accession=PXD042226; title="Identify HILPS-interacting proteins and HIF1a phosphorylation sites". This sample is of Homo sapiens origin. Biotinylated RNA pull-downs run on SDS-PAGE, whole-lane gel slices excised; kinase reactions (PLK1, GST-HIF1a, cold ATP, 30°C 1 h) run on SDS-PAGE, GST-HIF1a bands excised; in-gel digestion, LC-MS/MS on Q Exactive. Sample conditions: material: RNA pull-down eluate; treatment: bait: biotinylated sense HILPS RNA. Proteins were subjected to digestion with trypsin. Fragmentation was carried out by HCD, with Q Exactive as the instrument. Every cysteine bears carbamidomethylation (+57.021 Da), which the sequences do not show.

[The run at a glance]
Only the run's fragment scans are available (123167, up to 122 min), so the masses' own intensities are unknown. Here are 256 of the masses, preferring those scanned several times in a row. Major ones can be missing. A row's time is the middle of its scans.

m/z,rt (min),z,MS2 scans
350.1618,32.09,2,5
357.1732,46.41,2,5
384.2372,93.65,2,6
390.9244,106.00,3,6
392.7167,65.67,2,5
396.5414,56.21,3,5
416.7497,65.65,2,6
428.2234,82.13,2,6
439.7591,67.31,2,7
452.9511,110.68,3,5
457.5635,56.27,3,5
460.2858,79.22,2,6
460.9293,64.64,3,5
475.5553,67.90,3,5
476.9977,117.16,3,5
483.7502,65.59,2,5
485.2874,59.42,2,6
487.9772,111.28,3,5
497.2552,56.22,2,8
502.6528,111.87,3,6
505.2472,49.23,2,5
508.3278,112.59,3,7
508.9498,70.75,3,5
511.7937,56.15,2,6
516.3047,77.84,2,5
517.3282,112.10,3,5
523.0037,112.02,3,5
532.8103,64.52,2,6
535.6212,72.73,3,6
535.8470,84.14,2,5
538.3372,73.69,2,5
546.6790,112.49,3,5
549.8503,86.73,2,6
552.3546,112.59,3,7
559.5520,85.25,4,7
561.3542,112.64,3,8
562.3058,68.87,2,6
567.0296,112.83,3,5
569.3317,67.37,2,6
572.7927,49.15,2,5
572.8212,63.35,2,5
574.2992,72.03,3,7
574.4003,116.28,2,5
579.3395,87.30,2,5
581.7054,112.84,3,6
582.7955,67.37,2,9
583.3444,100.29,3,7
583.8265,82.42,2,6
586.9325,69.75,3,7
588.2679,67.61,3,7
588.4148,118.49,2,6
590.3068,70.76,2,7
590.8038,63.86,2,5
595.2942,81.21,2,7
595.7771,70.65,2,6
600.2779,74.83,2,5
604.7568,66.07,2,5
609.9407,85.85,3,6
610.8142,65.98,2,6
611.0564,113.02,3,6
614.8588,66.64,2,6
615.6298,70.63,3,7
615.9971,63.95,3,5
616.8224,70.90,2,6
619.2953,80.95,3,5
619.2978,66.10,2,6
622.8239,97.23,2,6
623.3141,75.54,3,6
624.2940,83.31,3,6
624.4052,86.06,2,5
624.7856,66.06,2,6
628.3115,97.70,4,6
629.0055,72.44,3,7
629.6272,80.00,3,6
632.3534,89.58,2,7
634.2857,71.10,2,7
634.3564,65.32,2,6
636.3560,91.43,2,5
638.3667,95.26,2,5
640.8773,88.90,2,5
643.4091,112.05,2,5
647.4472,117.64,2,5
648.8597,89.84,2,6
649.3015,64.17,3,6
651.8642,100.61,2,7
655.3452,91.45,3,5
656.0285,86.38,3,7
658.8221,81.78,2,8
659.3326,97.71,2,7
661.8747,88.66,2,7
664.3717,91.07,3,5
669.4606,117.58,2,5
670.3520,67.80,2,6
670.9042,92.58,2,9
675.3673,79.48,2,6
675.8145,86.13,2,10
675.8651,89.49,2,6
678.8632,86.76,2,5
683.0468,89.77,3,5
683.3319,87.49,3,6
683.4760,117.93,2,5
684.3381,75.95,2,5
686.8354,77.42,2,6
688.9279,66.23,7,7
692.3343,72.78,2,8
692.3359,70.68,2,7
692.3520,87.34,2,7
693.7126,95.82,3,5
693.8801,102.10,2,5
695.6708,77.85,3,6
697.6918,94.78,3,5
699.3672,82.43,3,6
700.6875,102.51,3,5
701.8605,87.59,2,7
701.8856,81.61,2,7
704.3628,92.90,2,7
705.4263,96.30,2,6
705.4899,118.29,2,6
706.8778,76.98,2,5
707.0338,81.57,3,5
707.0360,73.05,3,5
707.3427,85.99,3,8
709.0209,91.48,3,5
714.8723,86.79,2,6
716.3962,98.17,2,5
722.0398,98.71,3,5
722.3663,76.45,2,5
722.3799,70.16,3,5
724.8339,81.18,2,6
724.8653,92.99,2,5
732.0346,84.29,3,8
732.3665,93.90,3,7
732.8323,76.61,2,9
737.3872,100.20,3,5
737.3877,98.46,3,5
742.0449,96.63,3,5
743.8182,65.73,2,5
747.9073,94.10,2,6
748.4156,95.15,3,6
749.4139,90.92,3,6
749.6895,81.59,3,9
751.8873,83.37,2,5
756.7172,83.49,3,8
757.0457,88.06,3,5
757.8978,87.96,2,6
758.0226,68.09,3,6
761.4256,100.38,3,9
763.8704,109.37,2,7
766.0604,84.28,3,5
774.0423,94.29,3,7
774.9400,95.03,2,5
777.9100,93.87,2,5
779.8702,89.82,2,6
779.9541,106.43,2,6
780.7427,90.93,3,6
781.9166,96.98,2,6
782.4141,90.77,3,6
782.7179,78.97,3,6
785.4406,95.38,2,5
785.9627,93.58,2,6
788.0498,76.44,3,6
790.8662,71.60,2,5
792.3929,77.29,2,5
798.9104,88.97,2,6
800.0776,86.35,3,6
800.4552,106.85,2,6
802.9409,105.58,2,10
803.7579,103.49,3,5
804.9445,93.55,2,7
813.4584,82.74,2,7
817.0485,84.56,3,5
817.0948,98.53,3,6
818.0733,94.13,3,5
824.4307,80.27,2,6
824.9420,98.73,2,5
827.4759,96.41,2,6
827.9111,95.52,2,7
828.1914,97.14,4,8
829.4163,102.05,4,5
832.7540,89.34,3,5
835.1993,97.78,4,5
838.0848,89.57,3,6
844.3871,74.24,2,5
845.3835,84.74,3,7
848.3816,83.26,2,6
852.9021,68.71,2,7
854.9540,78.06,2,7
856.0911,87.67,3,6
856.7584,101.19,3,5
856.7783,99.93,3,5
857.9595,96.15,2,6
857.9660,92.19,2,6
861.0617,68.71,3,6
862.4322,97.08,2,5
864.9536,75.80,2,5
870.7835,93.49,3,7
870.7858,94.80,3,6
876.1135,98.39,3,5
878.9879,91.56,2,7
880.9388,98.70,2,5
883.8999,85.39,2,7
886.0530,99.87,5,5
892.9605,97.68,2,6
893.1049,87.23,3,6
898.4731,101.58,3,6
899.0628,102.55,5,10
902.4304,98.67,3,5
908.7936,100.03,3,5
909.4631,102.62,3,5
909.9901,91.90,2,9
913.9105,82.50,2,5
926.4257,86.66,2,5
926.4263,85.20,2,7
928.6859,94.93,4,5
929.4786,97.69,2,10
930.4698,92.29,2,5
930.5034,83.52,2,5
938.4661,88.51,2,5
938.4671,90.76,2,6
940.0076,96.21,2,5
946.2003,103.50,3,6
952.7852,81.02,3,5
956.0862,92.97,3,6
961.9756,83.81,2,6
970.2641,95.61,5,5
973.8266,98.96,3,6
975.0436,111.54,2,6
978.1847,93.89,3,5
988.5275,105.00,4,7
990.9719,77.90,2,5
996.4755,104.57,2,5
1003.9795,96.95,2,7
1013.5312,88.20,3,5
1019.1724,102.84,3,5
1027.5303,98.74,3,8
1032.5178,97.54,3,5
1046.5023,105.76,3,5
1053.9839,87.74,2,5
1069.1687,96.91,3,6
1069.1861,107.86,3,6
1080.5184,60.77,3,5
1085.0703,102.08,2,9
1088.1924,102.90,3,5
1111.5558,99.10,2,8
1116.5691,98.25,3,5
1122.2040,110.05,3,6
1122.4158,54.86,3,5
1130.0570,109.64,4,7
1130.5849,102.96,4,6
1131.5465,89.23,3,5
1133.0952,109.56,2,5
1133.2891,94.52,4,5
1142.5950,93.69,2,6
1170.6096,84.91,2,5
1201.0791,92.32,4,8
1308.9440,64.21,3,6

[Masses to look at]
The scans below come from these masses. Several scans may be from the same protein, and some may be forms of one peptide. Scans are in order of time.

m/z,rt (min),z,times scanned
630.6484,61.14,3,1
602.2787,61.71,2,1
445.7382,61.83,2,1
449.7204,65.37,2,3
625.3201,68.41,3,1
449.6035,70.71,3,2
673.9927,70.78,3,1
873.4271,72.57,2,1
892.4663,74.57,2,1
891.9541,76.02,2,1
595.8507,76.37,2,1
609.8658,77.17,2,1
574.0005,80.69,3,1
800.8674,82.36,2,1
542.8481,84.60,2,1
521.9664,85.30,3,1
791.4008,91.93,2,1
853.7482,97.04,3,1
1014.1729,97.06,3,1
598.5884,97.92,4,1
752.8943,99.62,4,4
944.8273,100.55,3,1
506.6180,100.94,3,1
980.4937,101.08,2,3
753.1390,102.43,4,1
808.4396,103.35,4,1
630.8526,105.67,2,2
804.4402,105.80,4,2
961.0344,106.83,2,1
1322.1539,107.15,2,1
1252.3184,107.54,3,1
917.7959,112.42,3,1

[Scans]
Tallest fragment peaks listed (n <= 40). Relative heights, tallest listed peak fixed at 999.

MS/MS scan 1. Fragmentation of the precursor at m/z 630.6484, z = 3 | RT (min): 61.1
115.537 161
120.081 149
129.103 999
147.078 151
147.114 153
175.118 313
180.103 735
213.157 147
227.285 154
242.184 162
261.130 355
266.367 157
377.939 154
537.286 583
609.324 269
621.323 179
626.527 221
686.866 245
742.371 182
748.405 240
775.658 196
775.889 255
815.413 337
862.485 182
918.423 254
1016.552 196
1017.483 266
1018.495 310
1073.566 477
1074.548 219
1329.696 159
Fragment matches: {"129.103": "y(1)-H2O", "147.114": "y(1)", "261.130": "b(2)", "537.286": "y(9)++", "609.324": "p-CH4SO+++", "621.323": "y(11)-H2O++", "686.866": "y(12)++", "742.371": "y(13)-NH3++", "748.405": "y(6)", "815.413": "y(14)++", "1073.566": "y(9)"}
Proposed peptides: {"LM[Oxidation]EQLGEPDLSDKDRK": 0.90}

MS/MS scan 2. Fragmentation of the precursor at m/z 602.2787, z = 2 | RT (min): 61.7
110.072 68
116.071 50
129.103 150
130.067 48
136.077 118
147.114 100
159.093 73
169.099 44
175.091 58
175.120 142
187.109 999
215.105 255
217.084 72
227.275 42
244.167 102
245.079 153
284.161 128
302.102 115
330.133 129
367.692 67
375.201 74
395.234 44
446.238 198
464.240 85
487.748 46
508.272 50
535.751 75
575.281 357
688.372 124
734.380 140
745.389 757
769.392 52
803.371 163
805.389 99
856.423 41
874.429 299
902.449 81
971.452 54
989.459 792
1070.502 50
Fragment matches: {"175.120": "y(1)", "187.109": "a(2)", "215.105": "b(2)", "217.084": "DE-CO internal", "245.079": "DE internal", "302.102": "DEG internal", "330.133": "b(3)", "375.201": "y(3)", "446.238": "y(4)", "575.281": "y(5)", "688.372": "y(6)", "745.389": "y(7)", "856.423": "y(8)-H2O", "874.429": "y(8)", "971.452": "y(9)-H2O", "989.459": "y(9)"}
Proposed peptides: {"DVDEGLEAAER": 0.99}

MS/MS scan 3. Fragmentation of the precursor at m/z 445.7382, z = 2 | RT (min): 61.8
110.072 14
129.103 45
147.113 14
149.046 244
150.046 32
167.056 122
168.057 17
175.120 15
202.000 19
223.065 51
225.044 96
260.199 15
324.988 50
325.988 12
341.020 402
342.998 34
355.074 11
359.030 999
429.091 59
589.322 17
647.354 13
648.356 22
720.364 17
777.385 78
Fragment matches: {"129.103": "y(1)-H2O", "147.113": "y(1)", "260.199": "y(2)", "589.322": "y(5)", "720.364": "y(6)", "777.385": "y(7)"}
Proposed peptides: {"IGMAEEIK": 0.90}

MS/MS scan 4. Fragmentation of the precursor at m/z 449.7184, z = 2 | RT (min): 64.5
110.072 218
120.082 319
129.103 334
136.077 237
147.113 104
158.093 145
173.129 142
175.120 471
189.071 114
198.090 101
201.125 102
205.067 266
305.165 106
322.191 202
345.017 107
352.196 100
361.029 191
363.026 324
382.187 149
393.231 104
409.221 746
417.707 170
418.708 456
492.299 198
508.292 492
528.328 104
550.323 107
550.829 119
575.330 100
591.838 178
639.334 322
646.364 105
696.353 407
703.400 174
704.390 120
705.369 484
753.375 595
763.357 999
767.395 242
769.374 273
Fragment matches: {"120.082": "imm. F", "158.093": "y(1)-NH3", "175.120": "y(1)", "189.071": "b(2)", "305.165": "y(2)-NH3", "322.191": "y(2)", "393.231": "y(3)", "492.299": "y(4)", "639.334": "y(5)", "703.400": "y(7)-CH4SO", "767.395": "y(7)"}
Proposed peptides: {"MGAM[Oxidation]VAFR": 0.99}
Looks chimeric with: M[Oxidation]GGMVSFR (2+), giving b(2) 205.067, y(3) 409.221, y(4) 508.292, y(6) 696.353, y(7) 753.375

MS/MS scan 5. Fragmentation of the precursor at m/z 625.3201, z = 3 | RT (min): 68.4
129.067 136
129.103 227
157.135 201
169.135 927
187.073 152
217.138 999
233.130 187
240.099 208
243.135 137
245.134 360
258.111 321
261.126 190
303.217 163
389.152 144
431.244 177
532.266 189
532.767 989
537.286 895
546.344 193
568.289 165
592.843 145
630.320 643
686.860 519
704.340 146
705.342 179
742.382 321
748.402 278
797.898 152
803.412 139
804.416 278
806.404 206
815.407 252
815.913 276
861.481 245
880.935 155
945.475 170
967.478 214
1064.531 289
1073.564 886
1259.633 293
Relative to scan 1, this peptide measures about 15.98 Da lighter. Shared peaks include scan 1's y(6), y(9), y(9)++, y(12)++ and y(14)++.
Fragment matches: {"129.103": "y(1)-H2O", "187.073": "GE internal", "217.138": "a(2)", "240.099": "EQ-H2O internal", "245.134": "b(2)", "258.111": "EQ internal", "303.217": "y(2)", "389.152": "MEQ internal", "431.244": "y(7)++", "537.286": "y(9)++", "546.344": "y(4)", "630.320": "y(11)++", "686.860": "y(12)++", "742.382": "y(13)-NH3++", "748.402": "y(6)", "806.404": "y(14)-H2O++", "815.407": "y(14)++", "815.913": "y(14)++ M+1", "861.481": "y(7)", "880.935": "y(15)++", "1073.564": "y(9)", "1259.633": "y(11)"}
Proposed peptides: {"LMEQLGEPDLSDKDRK": 0.99}

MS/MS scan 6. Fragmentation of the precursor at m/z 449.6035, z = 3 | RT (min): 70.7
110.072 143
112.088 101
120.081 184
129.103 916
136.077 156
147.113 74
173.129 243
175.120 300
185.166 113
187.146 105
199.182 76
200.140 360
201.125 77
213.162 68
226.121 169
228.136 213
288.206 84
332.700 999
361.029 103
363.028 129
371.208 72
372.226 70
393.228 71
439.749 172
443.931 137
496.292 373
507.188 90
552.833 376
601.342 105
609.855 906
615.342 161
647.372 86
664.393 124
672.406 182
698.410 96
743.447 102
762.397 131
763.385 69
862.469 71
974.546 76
Fragment matches: {"112.088": "imm. R-NH3", "136.077": "imm. Y", "175.120": "y(1)", "185.166": "LV-CO internal", "200.140": "NI-CO internal", "213.162": "LV internal", "226.121": "b(2)-NH3", "228.136": "NI internal", "332.700": "y(5)++", "439.749": "y(7)++", "443.931": "p-NH3+++", "496.292": "y(8)++", "552.833": "y(9)++", "601.342": "y(10)-NH3++", "609.855": "y(10)++", "647.372": "y(5)-NH3", "664.393": "y(5)", "762.397": "y(6)-NH3", "974.546": "y(8)-NH3"}
Proposed peptides: {"KNILVDYGLRR": 0.99}

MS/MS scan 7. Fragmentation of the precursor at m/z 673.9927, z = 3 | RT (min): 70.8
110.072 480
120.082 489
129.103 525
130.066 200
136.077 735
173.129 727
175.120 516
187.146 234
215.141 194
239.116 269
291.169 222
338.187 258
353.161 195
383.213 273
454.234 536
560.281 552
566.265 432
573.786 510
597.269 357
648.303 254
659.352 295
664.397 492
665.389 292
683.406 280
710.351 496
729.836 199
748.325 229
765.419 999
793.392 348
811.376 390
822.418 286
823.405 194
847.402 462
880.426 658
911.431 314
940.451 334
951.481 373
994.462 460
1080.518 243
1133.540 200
Fragment matches: {"110.072": "imm. H", "129.103": "y(1)-H2O", "136.077": "imm. Y", "187.146": "IT-CO internal", "215.141": "IT internal", "239.116": "b(2)", "291.169": "y(3)", "383.213": "y(7)++", "454.234": "y(4)", "597.269": "b(6)", "710.351": "b(7)", "765.419": "y(7)", "793.392": "b(8)-H2O", "940.451": "b(9)", "951.481": "y(9)", "1080.518": "y(10)"}
Proposed peptides: {"THSVN[Deamidated]GITEEADPTIYSGK": 0.90}

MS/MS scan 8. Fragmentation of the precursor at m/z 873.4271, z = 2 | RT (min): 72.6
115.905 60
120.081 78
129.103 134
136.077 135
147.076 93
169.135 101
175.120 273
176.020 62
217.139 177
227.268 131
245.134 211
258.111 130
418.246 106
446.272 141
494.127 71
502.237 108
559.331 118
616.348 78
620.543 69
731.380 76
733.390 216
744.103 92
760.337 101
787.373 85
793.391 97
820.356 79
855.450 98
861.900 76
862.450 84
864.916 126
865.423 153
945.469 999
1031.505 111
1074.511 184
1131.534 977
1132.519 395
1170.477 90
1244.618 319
Against scan 5, the neutral mass is about 128.10 Da lighter. Recurring here: that scan's b(2). Moved by the same mass: that scan's y(2) to 175.120 (y(1) here), y(4) to 418.246 (y(3) here), y(7) to 733.390 (y(6) here), y(9) to 945.469 (y(8) here), y(11) to 1131.534 (y(10) here).
Fragment matches: {"175.120": "y(1)", "217.139": "a(2)", "245.134": "b(2)", "258.111": "EQ internal", "418.246": "y(3)", "502.237": "b(4)", "733.390": "y(6)", "864.916": "p-NH3++", "865.423": "p-NH3++ M+1", "945.469": "y(8)", "1074.511": "y(9)", "1131.534": "y(10)", "1244.618": "y(11)"}
Proposed peptides: {"LMEQLGEPDLSDKDR": 0.99}

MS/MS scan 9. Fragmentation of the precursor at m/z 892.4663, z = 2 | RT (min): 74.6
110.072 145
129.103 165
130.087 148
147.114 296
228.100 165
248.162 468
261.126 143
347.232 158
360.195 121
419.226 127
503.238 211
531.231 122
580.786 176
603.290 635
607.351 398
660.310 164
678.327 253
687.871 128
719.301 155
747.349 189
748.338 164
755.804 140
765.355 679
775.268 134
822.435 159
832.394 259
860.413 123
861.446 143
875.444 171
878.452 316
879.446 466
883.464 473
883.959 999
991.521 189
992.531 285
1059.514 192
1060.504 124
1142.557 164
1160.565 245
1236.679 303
Fragment matches: {"110.072": "imm. H", "129.103": "y(1)-H2O", "130.087": "y(1)-NH3", "147.114": "y(1)", "248.162": "y(2)", "261.126": "PY internal", "347.232": "y(3)", "360.195": "PYV internal", "531.231": "b(5)-NH3", "580.786": "b(11)-NH3++", "607.351": "y(5)", "719.301": "b(7)-NH3", "822.435": "y(7)", "883.464": "p-H2O++", "883.959": "p-NH3++", "1059.514": "b(10)-NH3", "1160.565": "b(11)-NH3", "1236.679": "y(11)"}
Proposed peptides: {"QGPQHGMLINTPYVTK": 0.90}

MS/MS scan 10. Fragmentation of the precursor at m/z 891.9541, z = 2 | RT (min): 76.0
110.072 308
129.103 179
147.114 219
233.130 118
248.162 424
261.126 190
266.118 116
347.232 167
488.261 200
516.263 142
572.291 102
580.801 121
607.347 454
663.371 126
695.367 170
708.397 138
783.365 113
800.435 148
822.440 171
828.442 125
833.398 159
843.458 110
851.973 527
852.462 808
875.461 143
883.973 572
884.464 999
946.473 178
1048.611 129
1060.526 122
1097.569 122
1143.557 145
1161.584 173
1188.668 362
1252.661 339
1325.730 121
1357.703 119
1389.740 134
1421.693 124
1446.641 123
Relative to scan 9, this peptide measures about 1.02 Da lighter. Shared peaks include scan 9's y(1), y(2), y(3), y(5) and y(7).
Fragment matches: {"110.072": "imm. H", "129.103": "y(1)-H2O", "147.114": "y(1)", "248.162": "y(2)", "266.118": "b(3)", "347.232": "y(3)", "607.347": "y(5)", "663.371": "y(12)-CH4SO++", "695.367": "y(12)++", "708.397": "y(6)", "822.440": "y(7)", "1048.611": "y(9)", "1188.668": "y(11)-CH4SO", "1252.661": "y(11)", "1325.730": "y(12)-CH4SO", "1389.740": "y(12)"}
Proposed peptides: {"[Gln->pyro-Glu]-QGPQHGM[Oxidation]LINTPYVTK": 0.99}

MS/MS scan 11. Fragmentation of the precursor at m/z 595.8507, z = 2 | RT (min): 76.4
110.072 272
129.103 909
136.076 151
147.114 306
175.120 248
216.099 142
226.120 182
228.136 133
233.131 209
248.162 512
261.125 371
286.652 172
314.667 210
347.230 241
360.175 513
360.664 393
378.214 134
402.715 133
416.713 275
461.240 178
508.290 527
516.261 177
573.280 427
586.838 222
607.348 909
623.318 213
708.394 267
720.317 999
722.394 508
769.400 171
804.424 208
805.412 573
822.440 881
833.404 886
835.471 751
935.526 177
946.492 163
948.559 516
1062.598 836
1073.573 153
Fragment matches: {"136.076": "imm. Y", "175.120": "y(1)", "226.120": "b(2)-NH3", "508.290": "y(4)", "623.318": "y(5)", "722.394": "y(6)", "835.471": "y(7)", "948.559": "y(8)", "1062.598": "y(9)"}
Proposed peptides: {"KNILVDYGLR": 0.99}
Looks chimeric with: QGPLHGM[Oxidation]LINTPYVTK (3+), giving y(1) 147.114, y(2) 248.162, y(3) 347.230, y(5) 607.348, y(6) 708.394, y(7) 822.440, y(8) 935.526

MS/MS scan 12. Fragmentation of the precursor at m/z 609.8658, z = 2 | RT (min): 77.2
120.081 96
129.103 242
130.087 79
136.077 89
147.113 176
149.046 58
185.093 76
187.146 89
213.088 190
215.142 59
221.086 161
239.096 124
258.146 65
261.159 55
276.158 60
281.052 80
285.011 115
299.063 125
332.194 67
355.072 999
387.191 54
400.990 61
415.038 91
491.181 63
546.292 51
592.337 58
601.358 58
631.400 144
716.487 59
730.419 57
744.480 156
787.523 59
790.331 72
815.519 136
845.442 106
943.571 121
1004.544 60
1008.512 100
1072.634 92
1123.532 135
Fragment matches: {"120.081": "imm. F", "129.103": "y(1)-H2O", "130.087": "y(1)-NH3", "147.113": "y(1)", "258.146": "y(2)-H2O", "276.158": "y(2)", "387.191": "y(3)-NH3", "601.358": "p-NH3++", "631.400": "b(5)", "716.487": "a(6)", "744.480": "b(6)", "787.523": "a(7)", "815.519": "b(7)", "943.571": "b(8)", "1072.634": "b(9)"}
Proposed peptides: {"RITFLIAQEK": 0.99}

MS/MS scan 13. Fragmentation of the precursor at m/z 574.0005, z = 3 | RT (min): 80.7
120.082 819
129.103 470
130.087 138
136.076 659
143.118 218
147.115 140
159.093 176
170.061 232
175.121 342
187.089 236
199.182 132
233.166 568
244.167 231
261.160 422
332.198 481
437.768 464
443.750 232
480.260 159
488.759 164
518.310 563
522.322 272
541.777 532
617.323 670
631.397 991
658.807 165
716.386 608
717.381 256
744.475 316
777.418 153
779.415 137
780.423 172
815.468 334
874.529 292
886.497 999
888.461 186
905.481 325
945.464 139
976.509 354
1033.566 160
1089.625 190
Compared with scan 12, the neutral mass is about 501.26 Da heavier. The peaks in common include scan 12's b(5), b(6) and y(1). Moved by the same mass: scan 12's y(2) to 777.418 (y(6) here).
Fragment matches: {"120.082": "imm. F", "129.103": "y(1)-H2O", "130.087": "y(1)-NH3", "147.115": "y(1)", "244.167": "y(2)", "488.759": "y(8)++", "518.310": "b(4)", "631.397": "b(5)", "717.381": "y(12)-NH3++", "744.475": "b(6)", "777.418": "y(6)", "888.461": "y(7)-NH3", "905.481": "y(7)", "976.509": "y(8)"}
Proposed peptides: {"RITFLIAQEKEFPK": 0.99}

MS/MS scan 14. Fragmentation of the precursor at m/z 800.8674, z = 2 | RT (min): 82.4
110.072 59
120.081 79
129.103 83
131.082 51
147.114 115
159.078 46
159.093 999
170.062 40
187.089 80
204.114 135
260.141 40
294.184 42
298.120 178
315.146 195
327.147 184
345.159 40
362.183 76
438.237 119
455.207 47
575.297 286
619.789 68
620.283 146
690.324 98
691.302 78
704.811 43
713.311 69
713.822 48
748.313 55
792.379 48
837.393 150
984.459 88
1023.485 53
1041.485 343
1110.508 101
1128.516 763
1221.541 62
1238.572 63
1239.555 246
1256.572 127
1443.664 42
Fragment matches: {"110.072": "imm. H", "120.081": "imm. F", "129.103": "y(1)-H2O", "131.082": "a(2)", "147.114": "y(1)", "159.078": "b(2)", "159.093": "imm. W", "294.184": "y(2)", "315.146": "WQ internal", "327.147": "b(3)-H2O", "345.159": "b(3)", "438.237": "y(4)", "455.207": "b(4)-H2O", "575.297": "y(5)", "619.789": "y(11)-H2O++", "620.283": "y(11)-NH3++", "690.324": "y(6)", "713.311": "y(12)-NH3++", "837.393": "y(7)", "984.459": "y(8)", "1041.485": "y(9)", "1110.508": "y(10)-H2O", "1128.516": "y(10)", "1238.572": "y(11)-H2O", "1239.555": "y(11)-NH3", "1256.572": "y(11)"}
Proposed peptides: {"GTWQSGFFDHGSFK": 0.99}

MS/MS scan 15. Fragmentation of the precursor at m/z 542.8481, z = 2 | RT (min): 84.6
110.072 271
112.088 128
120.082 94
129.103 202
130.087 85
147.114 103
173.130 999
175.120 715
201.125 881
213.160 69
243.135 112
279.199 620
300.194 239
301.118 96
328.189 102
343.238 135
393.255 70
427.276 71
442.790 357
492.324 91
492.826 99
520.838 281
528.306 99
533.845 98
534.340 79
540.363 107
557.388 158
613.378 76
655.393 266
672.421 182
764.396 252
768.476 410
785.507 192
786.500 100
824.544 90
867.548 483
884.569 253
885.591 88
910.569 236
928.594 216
Fragment matches: {"112.088": "imm. R-NH3", "173.130": "a(2)", "175.120": "y(1)", "201.125": "b(2)", "213.160": "VL internal", "279.199": "y(4)++", "300.194": "b(3)", "328.189": "VLD internal", "393.255": "y(6)++", "427.276": "y(3)-NH3", "442.790": "y(7)++", "492.324": "y(8)++", "492.826": "y(8)++ M+1", "528.306": "b(5)", "533.845": "p-H2O++", "534.340": "p-NH3++", "540.363": "y(4)-NH3", "557.388": "y(4)", "655.393": "y(5)-NH3", "672.421": "y(5)", "768.476": "y(6)-NH3", "785.507": "y(6)", "867.548": "y(7)-NH3", "884.569": "y(7)", "910.569": "b(8)"}
Proposed peptides: {"TVVLDLLRR": 0.99}

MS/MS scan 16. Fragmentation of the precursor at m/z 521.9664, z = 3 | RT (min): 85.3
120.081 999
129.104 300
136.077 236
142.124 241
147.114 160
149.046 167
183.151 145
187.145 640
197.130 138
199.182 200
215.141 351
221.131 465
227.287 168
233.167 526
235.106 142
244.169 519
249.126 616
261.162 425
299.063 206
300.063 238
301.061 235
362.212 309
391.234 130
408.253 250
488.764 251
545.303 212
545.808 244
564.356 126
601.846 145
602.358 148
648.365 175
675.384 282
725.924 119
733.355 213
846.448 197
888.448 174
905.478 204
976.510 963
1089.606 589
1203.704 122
Compared with scan 13, this peptide measures about 156.10 Da lighter. The peaks in common include scan 13's y(1), y(2), y(7), y(8) and y(8)++. Moved by the same mass: that scan's b(4) to 362.212 (b(3) here).
Fragment matches: {"120.081": "imm. F", "129.104": "y(1)-H2O", "147.114": "y(1)", "187.145": "a(2)", "197.130": "b(2)-H2O", "215.141": "b(2)", "221.131": "TF-CO internal", "233.167": "FL-CO internal", "244.169": "y(2)", "249.126": "TF internal", "261.162": "FL internal", "362.212": "b(3)", "391.234": "y(3)", "488.764": "y(8)++", "545.303": "y(9)++", "545.808": "y(9)++ M+1", "601.846": "y(10)++", "648.365": "y(5)", "675.384": "y(11)++", "888.448": "y(7)-NH3", "905.478": "y(7)", "976.510": "y(8)", "1089.606": "y(9)"}
Proposed peptides: {"ITFLIAQEKEFPK": 0.99}

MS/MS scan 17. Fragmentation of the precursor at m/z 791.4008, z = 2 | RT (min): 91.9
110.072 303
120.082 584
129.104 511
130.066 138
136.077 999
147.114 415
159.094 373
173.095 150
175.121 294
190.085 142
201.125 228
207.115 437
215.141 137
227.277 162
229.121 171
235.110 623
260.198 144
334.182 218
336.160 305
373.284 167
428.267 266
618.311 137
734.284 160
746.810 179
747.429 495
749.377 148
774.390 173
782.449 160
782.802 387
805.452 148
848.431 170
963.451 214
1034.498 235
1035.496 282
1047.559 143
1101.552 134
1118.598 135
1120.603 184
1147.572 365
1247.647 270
Fragment matches: {"129.104": "y(1)-H2O", "136.077": "imm. Y", "147.114": "y(1)", "173.095": "b(2)", "260.198": "y(2)", "336.160": "b(3)", "618.311": "y(5)", "848.431": "y(7)", "963.451": "y(8)", "1034.498": "y(9)", "1035.496": "y(9) M+1", "1147.572": "y(10)"}
Proposed peptides: {"TAYVLADVMDDQLK": 0.99}
Looks chimeric with: AYVEANQM[Oxidation]LGDLIK (2+), giving b(2) 235.110, b(3) 334.182, y(3) 373.284, y(7) 805.452, y(9) 1047.559, y(10) 1118.598, y(11) 1247.647

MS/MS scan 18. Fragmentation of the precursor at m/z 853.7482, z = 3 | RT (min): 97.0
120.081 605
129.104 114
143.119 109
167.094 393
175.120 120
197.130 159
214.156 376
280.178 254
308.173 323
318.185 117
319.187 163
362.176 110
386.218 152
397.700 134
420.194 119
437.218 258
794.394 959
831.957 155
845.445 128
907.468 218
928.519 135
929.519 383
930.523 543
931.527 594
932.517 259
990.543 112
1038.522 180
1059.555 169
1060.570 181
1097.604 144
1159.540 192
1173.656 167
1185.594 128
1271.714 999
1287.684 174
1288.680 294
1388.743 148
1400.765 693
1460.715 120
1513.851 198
Fragment matches: {"120.081": "imm. F", "175.120": "y(1)", "214.156": "a(2)", "386.218": "y(3)", "397.700": "y(7)++", "794.394": "y(7)", "907.468": "y(8)", "1038.522": "y(9)", "1159.540": "y(20)++", "1185.594": "y(10)", "1460.715": "y(12)"}
Proposed peptides: {"QLPDGTCVVEFQFMLPSSHPNR": 0.90}

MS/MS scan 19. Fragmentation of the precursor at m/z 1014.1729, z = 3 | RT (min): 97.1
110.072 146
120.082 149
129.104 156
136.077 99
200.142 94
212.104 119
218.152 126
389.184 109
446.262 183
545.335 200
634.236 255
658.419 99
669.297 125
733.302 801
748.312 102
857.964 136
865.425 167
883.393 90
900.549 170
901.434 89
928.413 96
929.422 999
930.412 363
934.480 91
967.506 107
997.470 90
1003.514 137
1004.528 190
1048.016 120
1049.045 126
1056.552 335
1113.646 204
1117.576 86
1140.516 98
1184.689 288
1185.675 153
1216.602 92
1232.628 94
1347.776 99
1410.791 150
Fragment matches: {"110.072": "imm. H", "129.104": "y(1)-H2O", "136.077": "imm. Y", "200.142": "y(2)-H2O", "212.104": "PN internal", "218.152": "y(2)", "446.262": "y(4)", "545.335": "y(5)", "634.236": "b(5)", "658.419": "y(6)", "733.302": "b(6)", "865.425": "b(8)-CH4SO", "900.549": "y(8)", "901.434": "a(8)", "929.422": "b(8)", "1048.016": "y(20)-NH3++", "1056.552": "y(20)++", "1113.646": "y(10)", "1140.516": "b(11)", "1184.689": "y(11)", "1347.776": "y(12)"}
Proposed peptides: {"M[Oxidation]ADHYVPVPGGPNNNNYANVELIVDIAK": 0.90}

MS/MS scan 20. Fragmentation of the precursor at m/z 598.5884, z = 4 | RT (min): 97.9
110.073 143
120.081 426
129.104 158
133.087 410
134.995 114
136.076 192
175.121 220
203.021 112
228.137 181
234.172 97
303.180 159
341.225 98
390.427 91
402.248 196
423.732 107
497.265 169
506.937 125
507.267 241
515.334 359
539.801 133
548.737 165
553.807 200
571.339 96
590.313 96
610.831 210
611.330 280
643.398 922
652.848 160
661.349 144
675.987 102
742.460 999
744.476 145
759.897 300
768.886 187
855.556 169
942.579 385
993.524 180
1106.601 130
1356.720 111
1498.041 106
Fragment matches: {"120.081": "imm. F", "175.121": "y(1)", "228.137": "IN internal", "303.180": "y(2)", "402.248": "y(3)", "423.732": "b(7)++", "497.265": "b(8)++", "515.334": "y(4)", "553.807": "b(9)++", "610.831": "b(10)++", "611.330": "b(10)++ M+1", "643.398": "y(5)", "652.848": "b(11)-NH3++", "661.349": "b(11)++", "742.460": "y(6)", "759.897": "b(13)-H2O++", "768.886": "b(13)++", "855.556": "y(7)", "942.579": "y(8)", "993.524": "b(8)", "1106.601": "b(9)"}
Proposed peptides: {"KADREVFFINTQSIVQLVQR": 0.99}

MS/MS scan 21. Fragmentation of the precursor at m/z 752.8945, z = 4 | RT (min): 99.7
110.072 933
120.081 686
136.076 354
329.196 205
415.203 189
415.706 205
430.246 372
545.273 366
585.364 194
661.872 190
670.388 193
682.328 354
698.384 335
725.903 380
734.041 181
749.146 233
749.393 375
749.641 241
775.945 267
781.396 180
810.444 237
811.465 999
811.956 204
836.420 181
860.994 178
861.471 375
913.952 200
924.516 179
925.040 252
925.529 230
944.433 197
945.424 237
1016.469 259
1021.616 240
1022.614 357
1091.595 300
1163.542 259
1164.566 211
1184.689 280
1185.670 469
Fragment matches: {"110.072": "imm. H", "120.081": "imm. F", "136.076": "imm. Y", "329.196": "y(3)", "415.203": "y(7)++", "430.246": "y(4)", "545.273": "y(5)", "682.328": "y(6)", "698.384": "b(6)", "810.444": "b(14)++", "811.465": "b(7)", "944.433": "y(8)", "1021.616": "b(9)", "1184.689": "b(10)"}
Proposed peptides: {"AREDLLLPIYHQVAVQFADFHDTPGR": 0.90}

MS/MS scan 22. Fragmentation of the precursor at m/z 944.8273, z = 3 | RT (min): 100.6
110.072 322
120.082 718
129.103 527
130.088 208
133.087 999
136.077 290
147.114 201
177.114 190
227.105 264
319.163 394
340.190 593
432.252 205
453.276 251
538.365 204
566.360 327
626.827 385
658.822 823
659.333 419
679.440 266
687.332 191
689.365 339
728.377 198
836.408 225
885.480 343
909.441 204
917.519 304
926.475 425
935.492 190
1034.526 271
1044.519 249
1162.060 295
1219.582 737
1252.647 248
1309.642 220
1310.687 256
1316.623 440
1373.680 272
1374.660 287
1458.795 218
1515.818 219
Fragment matches: {"120.082": "imm. F", "129.103": "y(1)-H2O", "130.088": "y(1)-NH3", "147.114": "y(1)", "319.163": "y(3)", "340.190": "b(3)", "432.252": "y(4)", "453.276": "b(4)", "538.365": "a(5)", "566.360": "b(5)", "689.365": "y(6)", "836.408": "y(7)", "1374.660": "y(13)"}
Proposed peptides: {"LPELLCKNGVAFLGPPSEAM[Oxidation]WALGDK picked at isotope +3": 0.80, "LPELLCKN[Deamidated]GVAFLGPPSEAM[Oxidation]WALGDK picked at isotope +2": 0.10}
The extra dalton could be deamidation or an isotope peak.

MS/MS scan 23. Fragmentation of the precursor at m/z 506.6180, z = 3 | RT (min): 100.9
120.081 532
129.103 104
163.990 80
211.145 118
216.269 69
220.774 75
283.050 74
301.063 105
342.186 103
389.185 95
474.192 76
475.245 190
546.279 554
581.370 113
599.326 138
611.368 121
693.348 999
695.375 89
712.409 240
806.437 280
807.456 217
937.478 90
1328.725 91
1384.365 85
Fragment matches: {"120.081": "imm. F", "211.145": "LP internal", "342.186": "PLM internal", "475.245": "y(3)", "546.279": "y(4)", "581.370": "b(5)", "693.348": "y(5)", "712.409": "b(6)", "806.437": "y(6)", "937.478": "y(7)"}
Proposed peptides: {"EKLPLMIFANWR": 0.90}

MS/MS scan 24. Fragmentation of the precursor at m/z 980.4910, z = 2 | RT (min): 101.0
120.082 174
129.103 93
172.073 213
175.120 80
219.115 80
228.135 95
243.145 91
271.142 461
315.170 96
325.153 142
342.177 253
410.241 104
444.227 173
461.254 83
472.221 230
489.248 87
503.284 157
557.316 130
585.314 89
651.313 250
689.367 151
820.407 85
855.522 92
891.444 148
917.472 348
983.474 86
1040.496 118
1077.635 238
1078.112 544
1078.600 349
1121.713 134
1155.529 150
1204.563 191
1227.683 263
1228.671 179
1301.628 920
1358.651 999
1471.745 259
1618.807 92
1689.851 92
Fragment matches: {"120.082": "imm. F", "129.103": "y(1)-H2O", "172.073": "b(2)", "219.115": "AF internal", "228.135": "GVA internal", "243.145": "a(3)", "271.142": "b(3)", "325.153": "b(4)-NH3", "342.177": "b(4)", "461.254": "a(5)", "472.221": "b(5)-NH3", "489.248": "b(5)", "503.284": "y(5)", "585.314": "b(6)-NH3", "651.313": "y(12)++", "689.367": "y(6)", "820.407": "y(7)", "891.444": "y(8)", "1204.563": "y(11)", "1301.628": "y(12)", "1358.651": "y(13)", "1471.745": "y(14)", "1618.807": "y(15)", "1689.851": "y(16)"}
Proposed peptides: {"NGVAFLGPPSEAMWALGDK": 0.99}

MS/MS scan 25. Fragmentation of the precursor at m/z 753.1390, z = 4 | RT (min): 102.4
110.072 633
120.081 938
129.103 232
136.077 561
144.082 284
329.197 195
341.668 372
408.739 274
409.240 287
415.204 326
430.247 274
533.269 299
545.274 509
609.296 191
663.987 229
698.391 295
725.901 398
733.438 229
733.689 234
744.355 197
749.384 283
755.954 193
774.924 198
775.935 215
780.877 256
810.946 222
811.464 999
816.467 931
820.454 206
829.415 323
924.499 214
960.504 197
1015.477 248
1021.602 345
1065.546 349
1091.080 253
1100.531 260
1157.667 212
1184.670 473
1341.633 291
Relative to scan 21, the neutral mass is about 0.98 Da heavier. The peaks in common include scan 21's b(6), b(7), b(9), b(10), y(3), y(4), y(5) and y(7)++. Shifted by that mass, divided by the ion's charge: that scan's b(14)++ to 810.946.
Fragment matches: {"110.072": "imm. H", "120.081": "imm. F", "136.077": "imm. Y", "329.197": "y(3)", "341.668": "y(6)++", "415.204": "y(7)++", "430.247": "y(4)", "545.274": "y(5)", "609.296": "y(16)+++", "698.391": "b(6)", "725.901": "b(12)++", "733.689": "y(19)+++", "810.946": "b(14)++", "811.464": "b(7)", "829.415": "y(7)", "924.499": "b(16)++", "1015.477": "y(9)", "1021.602": "b(9)", "1091.080": "b(19)++", "1184.670": "b(10)"}
Proposed peptides: {"AREDLLLPIYHQ[Deamidated]VAVQFADFHDTPGR": 0.75, "AREDLLLPIYHQVAVQ[Deamidated]FADFHDTPGR": 0.15}
Localization is not certain.

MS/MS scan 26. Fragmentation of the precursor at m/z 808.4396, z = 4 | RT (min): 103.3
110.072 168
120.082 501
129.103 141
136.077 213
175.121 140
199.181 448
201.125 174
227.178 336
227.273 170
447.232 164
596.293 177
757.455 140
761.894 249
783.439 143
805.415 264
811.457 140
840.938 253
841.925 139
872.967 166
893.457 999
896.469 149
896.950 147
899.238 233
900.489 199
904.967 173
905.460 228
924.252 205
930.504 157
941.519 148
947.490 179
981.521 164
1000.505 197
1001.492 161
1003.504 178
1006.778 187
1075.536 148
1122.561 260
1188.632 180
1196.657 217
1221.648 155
Fragment matches: {"110.072": "imm. H", "175.121": "y(1)", "199.181": "a(2)", "227.178": "b(2)", "761.894": "y(13)++", "805.415": "y(14)++", "811.457": "b(7)", "840.938": "y(15)++", "872.967": "y(16)-CH4SO++", "896.469": "y(16)-NH3++", "900.489": "y(7)", "904.967": "y(16)++", "981.521": "y(8)-H2O", "1196.657": "b(10)"}
Proposed peptides: {"LLLEDQVKQEILQASGELSHVHIQSM[Oxidation]LR": 0.90}

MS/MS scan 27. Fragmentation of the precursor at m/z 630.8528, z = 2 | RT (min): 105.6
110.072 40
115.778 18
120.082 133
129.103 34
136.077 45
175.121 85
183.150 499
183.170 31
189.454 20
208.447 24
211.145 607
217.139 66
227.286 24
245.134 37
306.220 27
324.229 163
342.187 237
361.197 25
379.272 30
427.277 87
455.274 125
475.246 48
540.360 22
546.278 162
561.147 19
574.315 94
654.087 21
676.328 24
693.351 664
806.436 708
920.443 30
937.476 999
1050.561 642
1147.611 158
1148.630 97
Compared with scan 23, the neutral mass is about 257.14 Da lighter. Recurring here: scan 23's y(3), y(4), y(5), y(6) and y(7). Shifted by that mass: that scan's b(5) to 324.229 (b(3) here), b(6) to 455.274 (b(4) here).
Fragment matches: {"120.082": "imm. F", "175.121": "y(1)", "183.150": "a(2)", "211.145": "b(2)", "217.139": "LM-CO internal", "245.134": "LM internal", "306.220": "b(3)-H2O", "324.229": "b(3)", "342.187": "PLM internal", "361.197": "y(2)", "427.277": "a(4)", "455.274": "b(4)", "475.246": "y(3)", "546.278": "y(4)", "574.315": "y(9)++", "676.328": "y(5)-NH3", "693.351": "y(5)", "806.436": "y(6)", "920.443": "y(7)-NH3", "937.476": "y(7)", "1050.561": "y(8)", "1147.611": "y(9)"}
Proposed peptides: {"LPLMIFANWR": 0.99}

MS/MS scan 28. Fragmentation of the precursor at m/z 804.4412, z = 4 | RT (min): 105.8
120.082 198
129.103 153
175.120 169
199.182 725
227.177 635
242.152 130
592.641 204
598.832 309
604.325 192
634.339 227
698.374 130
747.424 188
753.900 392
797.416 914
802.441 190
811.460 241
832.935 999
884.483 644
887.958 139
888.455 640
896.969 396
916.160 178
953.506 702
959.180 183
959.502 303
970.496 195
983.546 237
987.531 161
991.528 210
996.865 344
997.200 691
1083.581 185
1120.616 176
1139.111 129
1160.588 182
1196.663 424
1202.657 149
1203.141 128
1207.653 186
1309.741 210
Relative to scan 26, the neutral mass is about 15.99 Da lighter. The peaks in common include that scan's b(2), b(7), b(10) and y(1). Shifted by that mass, divided by the ion's charge: scan 26's y(7) to 884.483, y(13)++ to 753.900, y(14)++ to 797.416, y(15)++ to 832.935, y(16)++ to 896.969.
Fragment matches: {"175.120": "y(1)", "199.182": "a(2)", "227.177": "b(2)", "242.152": "LQ internal", "598.832": "b(10)++", "604.325": "y(10)++", "634.339": "y(5)", "747.424": "y(6)", "753.900": "y(13)++", "797.416": "y(14)++", "811.460": "b(7)", "832.935": "y(15)++", "884.483": "y(7)", "887.958": "y(16)-H2O++", "888.455": "y(16)-NH3++", "896.969": "y(16)++", "916.160": "y(24)+++", "953.506": "y(17)++", "959.180": "y(25)+++", "983.546": "y(8)", "996.865": "y(26)+++", "997.200": "y(26)+++ M+1", "1120.616": "y(9)", "1196.663": "b(10)", "1202.657": "y(21)++", "1207.653": "y(10)", "1309.741": "b(11)"}
Proposed peptides: {"LLLEDQVKQEILQASGELSHVHIQSMLR": 0.99}

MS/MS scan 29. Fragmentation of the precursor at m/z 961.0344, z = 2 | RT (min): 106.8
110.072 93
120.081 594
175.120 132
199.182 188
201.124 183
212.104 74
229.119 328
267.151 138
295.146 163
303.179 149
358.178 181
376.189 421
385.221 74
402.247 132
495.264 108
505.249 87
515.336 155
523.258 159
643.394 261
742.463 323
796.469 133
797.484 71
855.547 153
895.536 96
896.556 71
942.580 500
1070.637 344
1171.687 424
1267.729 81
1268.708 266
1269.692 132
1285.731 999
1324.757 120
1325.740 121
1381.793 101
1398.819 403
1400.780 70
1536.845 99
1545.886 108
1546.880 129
Compared with scan 20, this peptide measures about 470.27 Da lighter. Recurring here: scan 20's y(1), y(2), y(3), y(4), y(5), y(6), y(7) and y(8). Shifted by that mass: scan 20's b(8) to 523.258 (b(4) here).
Fragment matches: {"120.081": "imm. F", "175.120": "y(1)", "201.124": "a(2)", "229.119": "b(2)", "267.151": "FF-CO internal", "295.146": "FF internal", "303.179": "y(2)", "358.178": "b(3)-H2O", "376.189": "b(3)", "385.221": "y(3)-NH3", "402.247": "y(3)", "495.264": "a(4)", "505.249": "b(4)-H2O", "515.336": "y(4)", "523.258": "b(4)", "643.394": "y(5)", "742.463": "y(6)", "855.547": "y(7)", "942.580": "y(8)", "1070.637": "y(9)", "1171.687": "y(10)", "1267.729": "y(11)-H2O", "1268.708": "y(11)-NH3", "1285.731": "y(11)", "1381.793": "y(12)-NH3", "1398.819": "y(12)", "1545.886": "y(13)", "1546.880": "y(13) M+1"}
Proposed peptides: {"EVFFINTQSIVQLVQR": 0.99}

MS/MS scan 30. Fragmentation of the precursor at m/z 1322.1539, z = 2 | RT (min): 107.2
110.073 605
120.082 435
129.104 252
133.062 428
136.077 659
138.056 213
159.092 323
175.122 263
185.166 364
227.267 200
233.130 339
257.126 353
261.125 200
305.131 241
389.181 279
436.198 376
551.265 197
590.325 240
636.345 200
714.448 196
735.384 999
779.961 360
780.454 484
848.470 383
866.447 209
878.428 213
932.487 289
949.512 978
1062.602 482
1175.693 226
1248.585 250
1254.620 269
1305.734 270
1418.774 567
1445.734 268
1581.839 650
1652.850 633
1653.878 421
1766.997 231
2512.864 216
Fragment matches: {"136.077": "imm. Y", "175.122": "y(1)", "436.198": "y(3)", "735.384": "y(6)", "848.470": "y(7)", "932.487": "y(8)-NH3", "949.512": "y(8)", "1653.878": "y(14)"}
Proposed peptides: {"GSGMIAGESSLAYEEIVTISLVTCR": 0.85, "another sequence or form": 0.15}

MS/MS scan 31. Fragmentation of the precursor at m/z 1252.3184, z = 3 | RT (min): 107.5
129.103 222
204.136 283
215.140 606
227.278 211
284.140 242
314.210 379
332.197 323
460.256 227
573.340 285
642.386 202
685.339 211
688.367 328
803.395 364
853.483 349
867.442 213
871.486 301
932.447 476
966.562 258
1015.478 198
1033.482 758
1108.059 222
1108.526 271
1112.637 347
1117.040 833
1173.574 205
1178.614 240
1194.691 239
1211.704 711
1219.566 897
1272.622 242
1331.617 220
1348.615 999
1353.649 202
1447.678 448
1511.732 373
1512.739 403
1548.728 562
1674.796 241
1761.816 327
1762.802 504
Fragment matches: {"129.103": "y(1)-H2O", "204.136": "y(2)", "215.140": "TL internal", "284.140": "PW internal", "314.210": "LTV internal", "332.197": "y(3)", "460.256": "y(4)", "573.340": "y(5)", "642.386": "b(7)", "688.367": "y(6)", "803.395": "y(7)", "853.483": "b(9)-H2O", "871.486": "b(9)", "932.447": "y(8)", "966.562": "b(10)-H2O", "1015.478": "y(9)-H2O", "1033.482": "y(9)", "1108.526": "y(20)-NH3++", "1112.637": "b(11)", "1117.040": "y(20)++", "1173.574": "y(21)++", "1194.691": "b(12)-NH3", "1211.704": "b(12)", "1219.566": "y(10)", "1272.622": "y(23)++", "1348.615": "y(11)", "1447.678": "y(12)", "1548.728": "y(13)"}
Proposed peptides: {"IASTVVAQTLQVPTLPWSGSGLTVEWTEDDLQQGK": 0.99}

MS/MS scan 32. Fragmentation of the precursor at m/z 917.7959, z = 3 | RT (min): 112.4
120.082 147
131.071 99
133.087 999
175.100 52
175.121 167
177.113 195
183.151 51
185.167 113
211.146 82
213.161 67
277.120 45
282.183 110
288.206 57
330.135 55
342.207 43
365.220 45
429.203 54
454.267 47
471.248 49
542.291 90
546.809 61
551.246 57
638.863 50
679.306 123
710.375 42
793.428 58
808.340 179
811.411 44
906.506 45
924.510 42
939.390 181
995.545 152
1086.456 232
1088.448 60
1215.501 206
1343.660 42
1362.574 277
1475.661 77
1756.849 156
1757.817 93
Fragment matches: {"120.082": "imm. F", "175.121": "y(1)", "183.151": "PL-CO internal", "185.167": "a(2)", "211.146": "PL internal", "213.161": "b(2)", "277.120": "FE internal", "282.183": "IAP internal", "288.206": "y(2)", "342.207": "b(3)", "429.203": "VEEA internal", "454.267": "PATIA internal", "471.248": "b(4)", "542.291": "b(5)", "710.375": "b(7)", "811.411": "b(8)", "906.506": "b(9)-H2O", "924.510": "b(9)", "939.390": "y(7)", "995.545": "b(10)", "1086.456": "y(8)", "1215.501": "y(9)", "1362.574": "y(10)", "1475.661": "y(11)", "1756.849": "y(14)"}
Proposed peptides: {"IVEEAPATIAPLAIFEFM[Dioxidation]EQCAIR": 0.90}

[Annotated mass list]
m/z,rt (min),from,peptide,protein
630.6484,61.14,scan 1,LM[Oxidation]EQLGEPDLSDKDRK,ACACB
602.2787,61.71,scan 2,DVDEGLEAAER,ACACB
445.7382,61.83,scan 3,IGMAEEIK,ACACB
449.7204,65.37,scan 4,MGAM[Oxidation]VAFR,ACACB
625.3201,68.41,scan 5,LMEQLGEPDLSDKDRK,ACACB
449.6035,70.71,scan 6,KNILVDYGLRR,ACACB
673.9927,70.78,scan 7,THSVN[Deamidated]GITEEADPTIYSGK,CSDE1
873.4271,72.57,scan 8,LMEQLGEPDLSDKDR,ACACB
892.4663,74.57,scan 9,QGPQHGMLINTPYVTK,ACACB
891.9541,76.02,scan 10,[Gln->pyro-Glu]-QGPQHGM[Oxidation]LINTPYVTK,ACACB
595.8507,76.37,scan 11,KNILVDYGLR,ACACB
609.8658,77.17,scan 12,RITFLIAQEK,ACACB
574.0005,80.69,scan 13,RITFLIAQEKEFPK,ACACB
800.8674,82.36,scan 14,GTWQSGFFDHGSFK,ACACB
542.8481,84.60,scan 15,TVVLDLLRR,ACACB
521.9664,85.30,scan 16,ITFLIAQEKEFPK,ACACB
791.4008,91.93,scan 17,TAYVLADVMDDQLK,VIRMA
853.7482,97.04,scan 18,QLPDGTCVVEFQFMLPSSHPNR,ACACB
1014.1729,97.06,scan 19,M[Oxidation]ADHYVPVPGGPNNNNYANVELIVDIAK,ACACB
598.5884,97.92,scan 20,KADREVFFINTQSIVQLVQR,ACACB
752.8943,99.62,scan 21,AREDLLLPIYHQVAVQFADFHDTPGR,ACACB
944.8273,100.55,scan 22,LPELLCKNGVAFLGPPSEAM[Oxidation]WALGDK picked at isotope +3 (uncertain),ACACB
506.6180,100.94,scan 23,EKLPLMIFANWR,ACACB
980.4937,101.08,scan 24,NGVAFLGPPSEAMWALGDK,ACACB
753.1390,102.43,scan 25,AREDLLLPIYHQ[Deamidated]VAVQFADFHDTPGR (site uncertain),ACACB
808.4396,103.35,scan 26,LLLEDQVKQEILQASGELSHVHIQSM[Oxidation]LR,ACACB
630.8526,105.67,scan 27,LPLMIFANWR,ACACB
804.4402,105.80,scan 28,LLLEDQVKQEILQASGELSHVHIQSMLR,ACACB
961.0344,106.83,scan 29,EVFFINTQSIVQLVQR,ACACB
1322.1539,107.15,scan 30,GSGMIAGESSLAYEEIVTISLVTCR,ACACB
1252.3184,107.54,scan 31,IASTVVAQTLQVPTLPWSGSGLTVEWTEDDLQQGK,ACACB
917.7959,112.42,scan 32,IVEEAPATIAPLAIFEFM[Dioxidation]EQCAIR,ACACB

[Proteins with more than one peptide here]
- Scans 1, 2, 3, 4, 5, 6, 8, 9, 10, 11, 12, 13, 14, 15, 16, 18, 19, 20, 21, 22, 23, 24, 25, 26, 27, 28, 29, 30, 31 and 32: 26 peptides of Acetyl-CoA carboxylase 2 (ACACB, O00763). These scans cover residues 313-340, 360-420, 436-446, 530-553, 1098-1117, 1128-1136, 1313-1334, 1366-1373, 1450-1473, 1684-1699, 1835-1842, 1910-1934, 2059-2072, 2147-2158, 2258-2273, 2281-2306 and 2333-2360 of its 2458 residues.